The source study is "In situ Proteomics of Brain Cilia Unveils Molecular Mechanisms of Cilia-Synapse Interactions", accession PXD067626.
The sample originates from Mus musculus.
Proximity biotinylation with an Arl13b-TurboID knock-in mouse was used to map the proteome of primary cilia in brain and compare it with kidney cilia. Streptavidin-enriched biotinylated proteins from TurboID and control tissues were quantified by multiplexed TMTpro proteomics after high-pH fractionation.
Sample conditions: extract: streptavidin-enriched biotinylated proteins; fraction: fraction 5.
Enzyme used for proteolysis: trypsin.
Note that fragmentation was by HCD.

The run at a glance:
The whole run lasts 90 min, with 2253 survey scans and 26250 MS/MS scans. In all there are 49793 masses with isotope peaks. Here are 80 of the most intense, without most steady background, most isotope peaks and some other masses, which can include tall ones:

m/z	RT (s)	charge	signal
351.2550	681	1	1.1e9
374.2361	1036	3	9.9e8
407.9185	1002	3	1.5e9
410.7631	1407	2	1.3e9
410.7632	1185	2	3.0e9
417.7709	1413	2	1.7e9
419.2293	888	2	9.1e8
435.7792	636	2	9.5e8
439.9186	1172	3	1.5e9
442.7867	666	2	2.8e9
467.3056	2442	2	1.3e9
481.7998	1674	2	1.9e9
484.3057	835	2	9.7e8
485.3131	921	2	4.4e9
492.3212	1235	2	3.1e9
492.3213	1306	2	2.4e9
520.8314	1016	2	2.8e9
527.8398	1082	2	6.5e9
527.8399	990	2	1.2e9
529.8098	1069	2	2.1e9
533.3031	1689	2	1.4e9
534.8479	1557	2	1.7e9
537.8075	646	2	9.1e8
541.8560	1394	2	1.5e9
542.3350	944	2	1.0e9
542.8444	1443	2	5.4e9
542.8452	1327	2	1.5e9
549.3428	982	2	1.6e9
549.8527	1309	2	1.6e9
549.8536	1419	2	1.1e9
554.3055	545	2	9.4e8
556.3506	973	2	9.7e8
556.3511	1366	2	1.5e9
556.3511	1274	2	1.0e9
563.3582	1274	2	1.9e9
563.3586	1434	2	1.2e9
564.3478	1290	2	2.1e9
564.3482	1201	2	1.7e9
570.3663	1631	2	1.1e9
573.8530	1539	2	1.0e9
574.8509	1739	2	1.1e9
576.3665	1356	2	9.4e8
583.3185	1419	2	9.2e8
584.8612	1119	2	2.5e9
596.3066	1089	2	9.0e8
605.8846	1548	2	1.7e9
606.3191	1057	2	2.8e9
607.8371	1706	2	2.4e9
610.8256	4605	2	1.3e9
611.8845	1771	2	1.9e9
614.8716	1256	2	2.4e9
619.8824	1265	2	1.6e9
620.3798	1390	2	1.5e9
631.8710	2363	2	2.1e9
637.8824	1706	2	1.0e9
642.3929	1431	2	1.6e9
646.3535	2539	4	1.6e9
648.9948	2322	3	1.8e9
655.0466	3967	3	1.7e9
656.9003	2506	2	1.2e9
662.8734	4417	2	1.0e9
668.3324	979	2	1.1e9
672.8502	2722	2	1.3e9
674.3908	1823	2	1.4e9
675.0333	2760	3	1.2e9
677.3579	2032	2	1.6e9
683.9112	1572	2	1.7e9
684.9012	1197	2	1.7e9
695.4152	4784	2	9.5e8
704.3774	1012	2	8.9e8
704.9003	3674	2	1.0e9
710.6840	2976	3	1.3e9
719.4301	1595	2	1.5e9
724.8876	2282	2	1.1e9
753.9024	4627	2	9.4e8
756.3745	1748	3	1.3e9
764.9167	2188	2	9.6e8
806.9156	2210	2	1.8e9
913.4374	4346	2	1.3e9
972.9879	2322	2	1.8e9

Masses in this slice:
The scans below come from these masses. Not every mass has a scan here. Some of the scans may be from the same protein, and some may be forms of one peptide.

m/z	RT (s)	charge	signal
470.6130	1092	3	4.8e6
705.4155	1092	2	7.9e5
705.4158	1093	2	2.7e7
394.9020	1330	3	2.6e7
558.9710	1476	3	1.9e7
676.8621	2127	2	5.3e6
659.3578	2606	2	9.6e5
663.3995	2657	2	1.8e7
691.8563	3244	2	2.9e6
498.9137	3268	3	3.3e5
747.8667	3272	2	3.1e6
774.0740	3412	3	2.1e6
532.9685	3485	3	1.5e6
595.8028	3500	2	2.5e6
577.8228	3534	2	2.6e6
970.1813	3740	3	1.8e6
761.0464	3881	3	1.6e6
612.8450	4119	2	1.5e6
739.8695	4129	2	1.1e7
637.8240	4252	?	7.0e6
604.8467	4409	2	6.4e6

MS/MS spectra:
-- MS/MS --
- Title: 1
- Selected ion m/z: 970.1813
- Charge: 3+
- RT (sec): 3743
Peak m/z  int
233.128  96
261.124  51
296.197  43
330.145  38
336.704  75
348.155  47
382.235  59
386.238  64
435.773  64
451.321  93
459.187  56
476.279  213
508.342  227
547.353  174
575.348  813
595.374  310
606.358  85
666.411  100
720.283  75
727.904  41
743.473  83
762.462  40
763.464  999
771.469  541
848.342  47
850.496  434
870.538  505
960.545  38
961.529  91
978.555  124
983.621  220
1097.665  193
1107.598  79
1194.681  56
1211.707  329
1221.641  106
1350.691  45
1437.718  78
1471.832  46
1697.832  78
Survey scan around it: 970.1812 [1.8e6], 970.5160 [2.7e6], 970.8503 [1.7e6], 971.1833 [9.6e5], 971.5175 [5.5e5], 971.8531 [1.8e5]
Peak assignments: 763.464 -> y5 | 575.348 -> b3 | 771.469 -> b5 | 870.538 -> b6 | 850.496 -> y6 | 1211.707 -> b9 | 595.374 -> y3 | 508.342 -> y2 | 983.621 -> b7 | 476.279 -> b2 | 1097.665 -> b8 | 547.353 -> a3 | 978.555 -> y7 | 1221.641 -> y9 | 666.411 -> y4 | 233.128 -> int PY-CO | 451.321 -> y1 | 961.529 -> y7-NH3 | 743.473 -> a5 | 1107.598 -> y8 | 1437.718 -> y11 | 1697.832 -> y13 | 720.283 -> int PYSENE | 382.235 -> y5^2 | 459.187 -> int NEQS | 1194.681 -> b9-NH3 | 261.124 -> int PY | 348.155 -> int PYS | 1471.832 -> b11 | 1350.691 -> y10 | 296.197 -> int VPV | 960.545 -> y7-H2O | 330.145 -> int PYS-H2O
Best hit: [TMTpro]-GNVPVVLNNPYSENEQSPASGK[TMTpro] - almost certain

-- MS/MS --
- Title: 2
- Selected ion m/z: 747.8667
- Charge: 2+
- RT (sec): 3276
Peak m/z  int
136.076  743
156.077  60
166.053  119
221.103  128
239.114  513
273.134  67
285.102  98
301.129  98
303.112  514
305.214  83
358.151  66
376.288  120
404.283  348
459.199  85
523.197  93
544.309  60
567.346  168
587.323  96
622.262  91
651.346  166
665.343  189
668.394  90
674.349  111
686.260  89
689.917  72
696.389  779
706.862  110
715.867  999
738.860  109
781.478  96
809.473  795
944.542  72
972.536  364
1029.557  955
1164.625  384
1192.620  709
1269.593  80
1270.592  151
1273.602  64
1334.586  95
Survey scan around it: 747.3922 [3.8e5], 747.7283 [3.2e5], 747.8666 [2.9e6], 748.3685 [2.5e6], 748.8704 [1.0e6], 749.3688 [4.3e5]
Peak assignments: 715.867 -> precursor-CH4SO^2 | 1029.557 -> b6 | 809.473 -> b4 | 696.389 -> b3 | 136.076 -> imm. Y | 1192.620 -> b7 | 303.112 -> y2 | 239.114 -> y2-CH4SO | 1164.625 -> a7 | 972.536 -> b5 | 404.283 -> b1 | 665.343 -> b8^2 | 567.346 -> b2 | 376.288 -> a1 | 166.053 -> y1 | 738.860 -> precursor-H2O^2 | 285.102 -> y2-H2O | 301.129 -> int YH | 781.478 -> a4 | 523.197 -> y4 | 622.262 -> y5-CH4SO | 668.394 -> a3 | 686.260 -> y5 | 459.199 -> y4-CH4SO | 305.214 -> intact tag | 944.542 -> a5 | 273.134 -> int YH-CO | 358.151 -> int GYH
Best hit: [TMTpro]-VYEIYGYHM[Oxidation] - almost certain

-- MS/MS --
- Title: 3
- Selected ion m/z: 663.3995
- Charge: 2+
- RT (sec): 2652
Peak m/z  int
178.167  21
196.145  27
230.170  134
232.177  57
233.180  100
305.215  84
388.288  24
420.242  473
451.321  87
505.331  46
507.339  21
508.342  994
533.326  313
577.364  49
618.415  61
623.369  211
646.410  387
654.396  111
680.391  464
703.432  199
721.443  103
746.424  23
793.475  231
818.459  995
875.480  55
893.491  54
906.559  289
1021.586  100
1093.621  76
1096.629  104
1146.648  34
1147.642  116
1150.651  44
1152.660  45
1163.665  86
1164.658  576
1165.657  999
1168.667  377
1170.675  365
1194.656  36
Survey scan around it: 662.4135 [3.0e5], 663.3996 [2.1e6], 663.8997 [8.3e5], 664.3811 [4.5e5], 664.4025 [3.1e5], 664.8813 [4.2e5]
Peak assignments: 818.459 -> b5 | 508.342 -> y2 | 420.242 -> b1 | 680.391 -> y4 | 646.410 -> b3 | 533.326 -> b2 | 906.559 -> y6 | 793.475 -> y5 | 623.369 -> y3 | 703.432 -> b4 | 654.396 -> precursor-H2O^2 | 451.321 -> y1 | 305.215 -> intact tag | 618.415 -> a3 | 875.480 -> b6 | 505.331 -> a2
Best hit: [TMTpro]-DLLGN[Deamidated]GK[TMTpro] - almost certain

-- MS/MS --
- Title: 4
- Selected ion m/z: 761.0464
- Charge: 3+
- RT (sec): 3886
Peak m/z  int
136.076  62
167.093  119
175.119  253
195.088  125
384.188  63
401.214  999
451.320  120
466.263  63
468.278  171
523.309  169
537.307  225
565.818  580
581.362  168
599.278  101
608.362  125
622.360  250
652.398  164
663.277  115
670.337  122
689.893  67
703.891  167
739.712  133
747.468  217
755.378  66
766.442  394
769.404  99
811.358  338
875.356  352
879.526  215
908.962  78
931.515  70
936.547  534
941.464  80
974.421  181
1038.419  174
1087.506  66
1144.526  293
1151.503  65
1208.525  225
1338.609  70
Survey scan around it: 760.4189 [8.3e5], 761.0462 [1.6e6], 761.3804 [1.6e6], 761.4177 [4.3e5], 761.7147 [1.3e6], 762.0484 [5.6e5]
Peak assignments: 401.214 -> y3 | 565.818 -> b8^2 | 936.547 -> b6 | 766.442 -> b4 | 875.356 -> y7 | 811.358 -> y7-CH4SO | 1144.526 -> y10-CH4SO | 175.119 -> y1 | 622.360 -> b9^2 | 537.307 -> b7^2 | 1208.525 -> y10 | 879.526 -> b5 | 974.421 -> y8-CH4SO | 1038.419 -> y8 | 468.278 -> b1 | 581.362 -> b2 | 703.891 -> b10^2 | 652.398 -> b3 | 739.712 -> precursor-CH4SO^3 | 195.088 -> int GH | 167.093 -> int GH-CO | 663.277 -> y5 | 599.278 -> y5-CH4SO | 1338.609 -> y12-CH4SO | 1087.506 -> y9-CH4SO | 1151.503 -> y9 | 384.188 -> y3-NH3 | 136.076 -> imm. Y
Best hit: [TMTpro]-YIANLGHGLYPDM[Oxidation]DPER - almost certain

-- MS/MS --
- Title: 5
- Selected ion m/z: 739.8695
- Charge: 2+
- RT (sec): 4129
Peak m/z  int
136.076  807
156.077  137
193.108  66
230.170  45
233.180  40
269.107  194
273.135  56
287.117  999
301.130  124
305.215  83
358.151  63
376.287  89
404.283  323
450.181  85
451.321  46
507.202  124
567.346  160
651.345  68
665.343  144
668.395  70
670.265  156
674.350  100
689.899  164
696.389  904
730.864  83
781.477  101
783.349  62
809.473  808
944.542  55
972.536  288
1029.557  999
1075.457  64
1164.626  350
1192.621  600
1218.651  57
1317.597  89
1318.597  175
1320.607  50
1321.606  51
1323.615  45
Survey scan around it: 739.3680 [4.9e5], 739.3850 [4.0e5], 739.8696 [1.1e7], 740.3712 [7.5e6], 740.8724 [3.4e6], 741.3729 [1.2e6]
Compared with scan 2, this peptide measures about 15.99 Da lighter. Shared peaks include that scan's b1, b2, b3, b4, b5, b6, b7 and b8^2. Moved by the same mass: scan 2's y2 to 287.117, y4 to 507.202, y5 to 670.265.
Peak assignments: 287.117 -> y2 | 1029.557 -> b6 | 696.389 -> b3 | 809.473 -> b4 | 136.076 -> imm. Y | 1192.621 -> b7 | 1164.626 -> a7 | 404.283 -> b1 | 972.536 -> b5 | 269.107 -> y2-H2O | 567.346 -> b2 | 670.265 -> y5 | 665.343 -> b8^2 | 507.202 -> y4 | 301.130 -> int YH | 781.477 -> a4 | 376.287 -> a1 | 450.181 -> y3 | 730.864 -> precursor-H2O^2 | 305.215 -> intact tag | 668.395 -> a3 | 1075.457 -> y8 | 358.151 -> int GYH | 783.349 -> y6 | 273.135 -> int YH-CO | 944.542 -> a5
Best hit: [TMTpro]-VYEIYGYHM - almost certain

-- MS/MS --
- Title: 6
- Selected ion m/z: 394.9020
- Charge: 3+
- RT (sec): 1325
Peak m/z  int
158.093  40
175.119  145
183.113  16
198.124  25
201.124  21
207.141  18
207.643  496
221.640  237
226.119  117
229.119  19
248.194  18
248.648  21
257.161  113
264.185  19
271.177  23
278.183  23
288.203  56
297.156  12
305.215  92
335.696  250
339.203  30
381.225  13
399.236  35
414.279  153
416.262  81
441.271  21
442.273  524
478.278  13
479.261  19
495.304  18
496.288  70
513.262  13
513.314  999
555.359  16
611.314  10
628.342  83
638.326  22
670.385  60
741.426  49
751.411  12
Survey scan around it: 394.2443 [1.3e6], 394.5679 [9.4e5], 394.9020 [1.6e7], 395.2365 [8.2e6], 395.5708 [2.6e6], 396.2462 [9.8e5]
Peak assignments: 513.314 -> y4 | 442.273 -> b1 | 335.696 -> b3^2 | 221.640 -> b1^2 | 414.279 -> a1 | 175.119 -> y1 | 257.161 -> y4^2 | 305.215 -> intact tag | 628.342 -> y5 | 416.262 -> y3 | 496.288 -> y4-NH3 | 670.385 -> b3 | 741.426 -> y6 | 158.093 -> y1-NH3 | 399.236 -> y3-NH3 | 339.203 -> int PIQ | 278.183 -> b2^2 | 201.124 -> int LD-CO | 248.648 -> y4-NH3^2 | 229.119 -> int LD | 495.304 -> y4-H2O | 555.359 -> b2 | 611.314 -> y5-NH3
Best hit: [TMTpro]-HLDPIQR - more likely than not / [TMTpro]-HLDPQIR - less likely
Two adjacent residues could be the other way round.

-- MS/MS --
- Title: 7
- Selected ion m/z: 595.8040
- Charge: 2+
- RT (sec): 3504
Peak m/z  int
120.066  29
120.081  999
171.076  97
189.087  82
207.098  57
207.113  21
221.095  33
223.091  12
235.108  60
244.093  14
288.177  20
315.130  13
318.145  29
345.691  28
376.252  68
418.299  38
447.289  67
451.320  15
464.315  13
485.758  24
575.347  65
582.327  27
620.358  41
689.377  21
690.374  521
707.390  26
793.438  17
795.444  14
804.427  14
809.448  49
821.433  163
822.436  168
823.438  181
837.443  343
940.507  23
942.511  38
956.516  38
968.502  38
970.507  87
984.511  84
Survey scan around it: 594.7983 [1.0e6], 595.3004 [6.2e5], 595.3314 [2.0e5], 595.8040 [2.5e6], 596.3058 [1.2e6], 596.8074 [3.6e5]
Peak assignments: 120.081 -> imm. F | 690.374 -> b4 | 837.443 -> b5 | 984.511 -> b6 | 189.087 -> y2-H2O | 376.252 -> b1 | 447.289 -> b2 | 575.347 -> b3 | 235.108 -> int FS | 207.098 -> y2 | 809.448 -> a5 | 956.516 -> a6 | 120.066 -> y1 | 207.113 -> int FS-CO | 244.093 -> int QD | 315.130 -> int AQD
Best hit: [TMTpro]-AAQDFFST - almost certain

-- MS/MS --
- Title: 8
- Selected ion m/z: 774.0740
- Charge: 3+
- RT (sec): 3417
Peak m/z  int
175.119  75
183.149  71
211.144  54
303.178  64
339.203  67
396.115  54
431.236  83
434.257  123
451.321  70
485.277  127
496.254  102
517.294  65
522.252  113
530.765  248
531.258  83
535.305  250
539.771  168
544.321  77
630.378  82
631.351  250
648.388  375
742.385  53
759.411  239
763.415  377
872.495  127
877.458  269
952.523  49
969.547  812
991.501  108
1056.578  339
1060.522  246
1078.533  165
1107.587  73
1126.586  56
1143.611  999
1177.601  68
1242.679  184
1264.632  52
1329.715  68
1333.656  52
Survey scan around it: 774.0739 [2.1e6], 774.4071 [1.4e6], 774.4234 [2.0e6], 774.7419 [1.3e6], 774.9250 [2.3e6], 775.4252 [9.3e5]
Peak assignments: 1143.611 -> y10 | 969.547 -> y8 | 763.415 -> b4 | 648.388 -> b3 | 1056.578 -> y9 | 877.458 -> b5 | 631.351 -> y5 | 535.305 -> b2 | 1060.522 -> b7-H2O | 759.411 -> y6 | 1242.679 -> y11 | 1078.533 -> b7 | 872.495 -> y7 | 485.277 -> y8^2 | 434.257 -> b1 | 991.501 -> b6 | 431.236 -> y3 | 630.378 -> b3-H2O | 544.321 -> y4 | 175.119 -> y1 | 183.149 -> int PL-CO | 1177.601 -> b8 | 1329.715 -> y12 | 339.203 -> int PLQ | 517.294 -> b2-H2O | 303.178 -> y2 | 1126.586 -> y10-NH3 | 211.144 -> int PL | 742.385 -> y6-NH3 | 1264.632 -> b9 | 1333.656 -> b10-H2O | 952.523 -> y8-NH3
Best hit: [TMTpro]-ETIDNNSVSSPLQSLQQR - almost certain

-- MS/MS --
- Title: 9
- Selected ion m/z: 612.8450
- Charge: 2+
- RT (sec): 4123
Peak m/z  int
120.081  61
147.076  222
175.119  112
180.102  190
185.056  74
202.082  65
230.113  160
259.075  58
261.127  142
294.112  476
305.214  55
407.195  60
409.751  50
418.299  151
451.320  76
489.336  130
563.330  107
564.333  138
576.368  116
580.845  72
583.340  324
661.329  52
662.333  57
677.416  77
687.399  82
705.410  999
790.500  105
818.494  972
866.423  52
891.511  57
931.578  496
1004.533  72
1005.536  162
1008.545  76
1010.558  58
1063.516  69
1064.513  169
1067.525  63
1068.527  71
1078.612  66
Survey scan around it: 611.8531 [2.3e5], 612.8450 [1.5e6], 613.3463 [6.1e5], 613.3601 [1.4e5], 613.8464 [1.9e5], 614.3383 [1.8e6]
Peak assignments: 705.410 -> b4 | 818.494 -> b5 | 931.578 -> b6 | 294.112 -> y2 | 147.076 -> y1 | 230.113 -> y2-CH4SO | 418.299 -> b1 | 261.127 -> int LM[Oxidation] | 489.336 -> b2 | 576.368 -> b3 | 790.500 -> a5 | 687.399 -> b4-H2O | 677.416 -> a4 | 580.845 -> precursor-CH4SO^2 | 1078.612 -> b7 | 407.195 -> y3 | 305.214 -> intact tag
Best hit: [TMTpro]-LASEILM[Oxidation]Q - almost certain

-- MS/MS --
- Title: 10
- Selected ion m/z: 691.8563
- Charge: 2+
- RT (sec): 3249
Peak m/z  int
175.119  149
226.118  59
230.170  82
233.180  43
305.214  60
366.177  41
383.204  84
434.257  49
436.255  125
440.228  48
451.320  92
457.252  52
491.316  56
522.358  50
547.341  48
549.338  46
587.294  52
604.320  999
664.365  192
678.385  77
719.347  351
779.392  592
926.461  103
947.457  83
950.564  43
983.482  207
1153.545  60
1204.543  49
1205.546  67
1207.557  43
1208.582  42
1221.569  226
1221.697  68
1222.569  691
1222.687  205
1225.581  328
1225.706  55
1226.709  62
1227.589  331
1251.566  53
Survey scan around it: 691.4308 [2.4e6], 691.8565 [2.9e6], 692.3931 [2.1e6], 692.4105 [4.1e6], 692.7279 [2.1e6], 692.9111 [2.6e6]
Peak assignments: 604.320 -> y5 | 779.392 -> b4 | 719.347 -> y6 | 983.482 -> b6 | 664.365 -> b3 | 175.119 -> y1 | 436.255 -> b1 | 926.461 -> b5 | 383.204 -> y3-NH3 | 947.457 -> y8 | 305.214 -> intact tag | 226.118 -> int PQ | 457.252 -> y4 | 587.294 -> y5-NH3 | 440.228 -> y4-NH3 | 549.338 -> b2 | 1208.582 -> b8
Best hit: [TMTpro]-MLDDFGPQR - almost certain

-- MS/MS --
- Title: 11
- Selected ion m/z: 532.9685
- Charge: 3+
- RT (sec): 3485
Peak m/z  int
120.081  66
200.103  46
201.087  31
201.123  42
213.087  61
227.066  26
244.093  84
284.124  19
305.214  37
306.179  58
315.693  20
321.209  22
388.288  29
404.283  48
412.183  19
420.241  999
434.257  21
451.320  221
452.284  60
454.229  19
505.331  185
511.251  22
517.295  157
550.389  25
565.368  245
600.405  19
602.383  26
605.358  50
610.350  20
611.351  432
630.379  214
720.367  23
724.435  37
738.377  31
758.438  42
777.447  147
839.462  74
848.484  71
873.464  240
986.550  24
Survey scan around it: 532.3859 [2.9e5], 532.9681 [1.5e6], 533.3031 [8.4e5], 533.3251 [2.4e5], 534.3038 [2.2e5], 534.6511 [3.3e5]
Peak assignments: 420.241 -> b1 | 611.351 -> y2 | 873.464 -> b5 | 451.320 -> y1 | 630.379 -> b3 | 517.295 -> b2 | 244.093 -> int QD | 839.462 -> y4 | 306.179 -> y2^2 | 758.438 -> b4 | 305.214 -> intact tag | 724.435 -> y3 | 602.383 -> a3 | 986.550 -> b6 | 454.229 -> int PLQD
Best hit: [TMTpro]-DPLQDIC[Carbamidomethyl]K[TMTpro] - almost certain

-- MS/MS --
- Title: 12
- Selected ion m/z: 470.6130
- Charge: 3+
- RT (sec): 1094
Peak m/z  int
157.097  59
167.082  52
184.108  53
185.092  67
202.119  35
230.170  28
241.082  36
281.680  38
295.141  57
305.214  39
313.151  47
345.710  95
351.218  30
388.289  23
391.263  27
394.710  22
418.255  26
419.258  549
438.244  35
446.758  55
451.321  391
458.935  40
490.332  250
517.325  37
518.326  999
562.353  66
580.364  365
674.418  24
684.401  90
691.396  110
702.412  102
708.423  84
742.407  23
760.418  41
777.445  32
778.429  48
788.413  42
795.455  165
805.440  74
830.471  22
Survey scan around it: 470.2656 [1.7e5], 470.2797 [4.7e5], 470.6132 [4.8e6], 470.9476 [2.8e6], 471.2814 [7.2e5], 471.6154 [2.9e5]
Peak assignments: 518.326 -> b2 | 419.258 -> b1 | 451.321 -> y1 | 580.364 -> y2 | 490.332 -> a2 | 795.455 -> y4 | 691.396 -> y3-NH3 | 702.412 -> b4 | 345.710 -> y3-H2O^2 | 684.401 -> b4-H2O | 708.423 -> y3 | 185.092 -> int PS | 562.353 -> y2-H2O | 157.097 -> int PS-CO | 295.141 -> int PSQ-H2O | 446.758 -> y5^2 | 167.082 -> int PS-H2O | 778.429 -> y4-NH3 | 313.151 -> int PSQ | 305.214 -> intact tag | 281.680 -> y2-H2O^2 | 438.244 -> y5-NH3^2 | 777.445 -> y4-H2O | 391.263 -> a1 | 674.418 -> a4 | 830.471 -> b5
Best hit: [TMTpro]-NVPSQEK[TMTpro] - almost certain

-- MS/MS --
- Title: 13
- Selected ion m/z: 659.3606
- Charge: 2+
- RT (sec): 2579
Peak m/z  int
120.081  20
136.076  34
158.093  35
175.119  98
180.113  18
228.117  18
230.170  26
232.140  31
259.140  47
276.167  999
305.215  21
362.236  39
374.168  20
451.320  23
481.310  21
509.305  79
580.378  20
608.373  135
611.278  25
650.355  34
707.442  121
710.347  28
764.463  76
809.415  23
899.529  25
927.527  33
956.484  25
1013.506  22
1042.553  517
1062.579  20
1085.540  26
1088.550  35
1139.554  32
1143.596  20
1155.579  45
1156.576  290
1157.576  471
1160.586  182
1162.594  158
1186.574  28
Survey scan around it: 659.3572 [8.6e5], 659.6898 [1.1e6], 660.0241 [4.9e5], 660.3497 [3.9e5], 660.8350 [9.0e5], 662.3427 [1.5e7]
Peak assignments: 276.167 -> y2 | 1042.553 -> b7 | 608.373 -> b3 | 707.442 -> b4 | 175.119 -> y1 | 509.305 -> b2 | 764.463 -> b5 | 259.140 -> y2-NH3 | 362.236 -> b1 | 158.093 -> y1-NH3 | 136.076 -> imm. Y | 650.355 -> precursor-H2O^2 | 927.527 -> b6 | 710.347 -> y6 | 899.529 -> a6 | 611.278 -> y5 | 956.484 -> y8 | 809.415 -> y7 | 481.310 -> a2 | 305.215 -> intact tag | 120.081 -> imm. F | 580.378 -> a3 | 1143.596 -> b8 | 374.168 -> y3-NH3
Best hit: [TMTpro]-GFVVGYDTR - almost certain

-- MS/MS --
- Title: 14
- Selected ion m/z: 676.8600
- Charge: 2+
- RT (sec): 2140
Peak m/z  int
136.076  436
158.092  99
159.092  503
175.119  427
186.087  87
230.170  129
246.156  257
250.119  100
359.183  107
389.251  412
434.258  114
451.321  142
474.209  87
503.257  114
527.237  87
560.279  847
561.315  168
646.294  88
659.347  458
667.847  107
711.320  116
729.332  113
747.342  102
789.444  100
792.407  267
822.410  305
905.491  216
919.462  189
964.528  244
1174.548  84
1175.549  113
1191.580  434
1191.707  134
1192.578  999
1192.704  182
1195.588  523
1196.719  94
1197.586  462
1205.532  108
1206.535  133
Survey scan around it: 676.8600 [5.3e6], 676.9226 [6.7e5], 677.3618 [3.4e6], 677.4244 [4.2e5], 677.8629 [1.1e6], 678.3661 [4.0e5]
Peak assignments: 159.092 -> imm. W | 175.119 -> y1 | 792.407 -> b4 | 905.491 -> b5 | 919.462 -> y7 | 561.315 -> y4 | 434.258 -> b1 | 158.092 -> y1-NH3
Best hit: [TMTpro]-ETQELWSR - almost certain

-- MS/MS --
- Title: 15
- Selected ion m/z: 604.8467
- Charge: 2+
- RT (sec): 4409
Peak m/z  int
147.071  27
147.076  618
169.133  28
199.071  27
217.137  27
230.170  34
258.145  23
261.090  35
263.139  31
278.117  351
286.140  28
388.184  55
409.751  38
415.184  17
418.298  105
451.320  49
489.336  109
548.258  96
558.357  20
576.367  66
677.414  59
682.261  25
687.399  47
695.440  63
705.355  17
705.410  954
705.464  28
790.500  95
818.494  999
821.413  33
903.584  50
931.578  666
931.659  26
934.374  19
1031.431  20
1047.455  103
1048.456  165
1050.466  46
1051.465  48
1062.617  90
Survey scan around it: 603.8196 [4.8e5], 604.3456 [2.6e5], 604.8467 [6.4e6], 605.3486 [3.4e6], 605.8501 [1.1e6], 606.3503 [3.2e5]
Relative to scan 9, this peptide measures about 16.00 Da lighter. Shared peaks include that scan's b1, b2, b3, b4, b5, b6 and y1. Shifted by that mass: that scan's b7 to 1062.617, y2 to 278.117.
Peak assignments: 818.494 -> b5 | 705.410 -> b4 | 931.578 -> b6 | 147.076 -> y1 | 278.117 -> y2 | 489.336 -> b2 | 418.298 -> b1 | 790.500 -> a5 | 1062.617 -> b7 | 576.367 -> b3 | 677.414 -> a4 | 903.584 -> a6 | 687.399 -> b4-H2O | 261.090 -> y2-NH3 | 558.357 -> b3-H2O
Best hit: [TMTpro]-LASEILMQ - almost certain

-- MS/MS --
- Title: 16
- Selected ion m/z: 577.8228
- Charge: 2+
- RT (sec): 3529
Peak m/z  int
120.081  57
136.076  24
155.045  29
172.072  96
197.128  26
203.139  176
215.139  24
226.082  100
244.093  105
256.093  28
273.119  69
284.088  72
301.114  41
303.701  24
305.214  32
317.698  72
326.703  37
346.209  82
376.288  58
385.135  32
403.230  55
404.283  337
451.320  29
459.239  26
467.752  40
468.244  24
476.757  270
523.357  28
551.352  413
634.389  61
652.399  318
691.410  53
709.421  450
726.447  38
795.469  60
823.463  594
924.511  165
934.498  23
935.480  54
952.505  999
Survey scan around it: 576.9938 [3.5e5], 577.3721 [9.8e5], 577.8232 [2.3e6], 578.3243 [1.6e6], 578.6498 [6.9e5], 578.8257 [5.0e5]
Peak assignments: 952.505 -> b6 | 823.463 -> b5 | 709.421 -> b4 | 551.352 -> b2 | 404.283 -> b1 | 652.399 -> b3 | 203.139 -> y2 | 924.511 -> a6 | 244.093 -> int NE | 226.082 -> int NE-H2O | 172.072 -> int GN | 273.119 -> int TGN | 634.389 -> b3-H2O | 795.469 -> a5 | 376.288 -> a1 | 120.081 -> imm. F | 935.480 -> b6-NH3 | 691.410 -> b4-H2O | 301.114 -> int GNE | 305.214 -> intact tag | 523.357 -> a2 | 934.498 -> b6-H2O
Best hit: [TMTpro]-VFTGNELA - almost certain

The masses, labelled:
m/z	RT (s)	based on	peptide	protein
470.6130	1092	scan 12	[TMTpro]-NVPSQEK[TMTpro]	Slc4a10 (or a close relative)
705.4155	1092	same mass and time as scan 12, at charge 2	[TMTpro]-NVPSQEK[TMTpro]	Slc4a10 (or a close relative)
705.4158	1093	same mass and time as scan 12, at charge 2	[TMTpro]-NVPSQEK[TMTpro]	Slc4a10 (or a close relative)
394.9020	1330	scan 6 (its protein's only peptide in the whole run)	[TMTpro]-HLDPIQR (uncertain)	Zfp184, if the peptide is right (rests on one peptide)
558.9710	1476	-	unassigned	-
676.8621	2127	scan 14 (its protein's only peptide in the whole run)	[TMTpro]-ETQELWSR	Fn3k (rests on one peptide)
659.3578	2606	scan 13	[TMTpro]-GFVVGYDTR	Pgm2l1
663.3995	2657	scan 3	[TMTpro]-DLLGN[Deamidated]GK[TMTpro]	Pgm2l1
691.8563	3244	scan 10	[TMTpro]-MLDDFGPQR	Urod
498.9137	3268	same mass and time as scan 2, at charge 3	[TMTpro]-VYEIYGYHM[Oxidation]	Pgm2l1
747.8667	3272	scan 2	[TMTpro]-VYEIYGYHM[Oxidation]	Pgm2l1
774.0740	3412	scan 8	[TMTpro]-ETIDNNSVSSPLQSLQQR	Eif3e
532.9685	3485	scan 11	[TMTpro]-DPLQDIC[Carbamidomethyl]K[TMTpro]	Pgm2l1
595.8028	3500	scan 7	[TMTpro]-AAQDFFST	Urod
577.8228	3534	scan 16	[TMTpro]-VFTGNELA	Pgm2l1
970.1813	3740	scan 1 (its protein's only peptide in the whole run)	[TMTpro]-GNVPVVLNNPYSENEQSPASGK[TMTpro]	Nos1 (rests on one peptide)
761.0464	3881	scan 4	[TMTpro]-YIANLGHGLYPDM[Oxidation]DPER	Urod
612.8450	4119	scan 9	[TMTpro]-LASEILM[Oxidation]Q	Eif3e
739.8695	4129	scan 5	[TMTpro]-VYEIYGYHM	Pgm2l1
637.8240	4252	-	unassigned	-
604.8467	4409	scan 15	[TMTpro]-LASEILMQ	Eif3e

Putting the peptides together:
- Scans 2, 3, 5, 11, 13 and 16: 5 peptides of Glucose 1,6-bisphosphate synthase (Pgm2l1, Q8CAA7). These scans cover residues 110-118, 230-237, 351-358, 420-426 and 477-485 of its 621 residues.
- Scans 4, 7 and 10: 3 peptides of Uroporphyrinogen decarboxylase (Urod, P70697). These scans cover residues 51-58 and 324-349 of its 367 residues.
- Scans 8, 9 and 15: 2 peptides of Eukaryotic translation initiation factor 3 subunit E (Eif3e, P60229). These scans cover residues 173-180 and 194-211 of its 445 residues.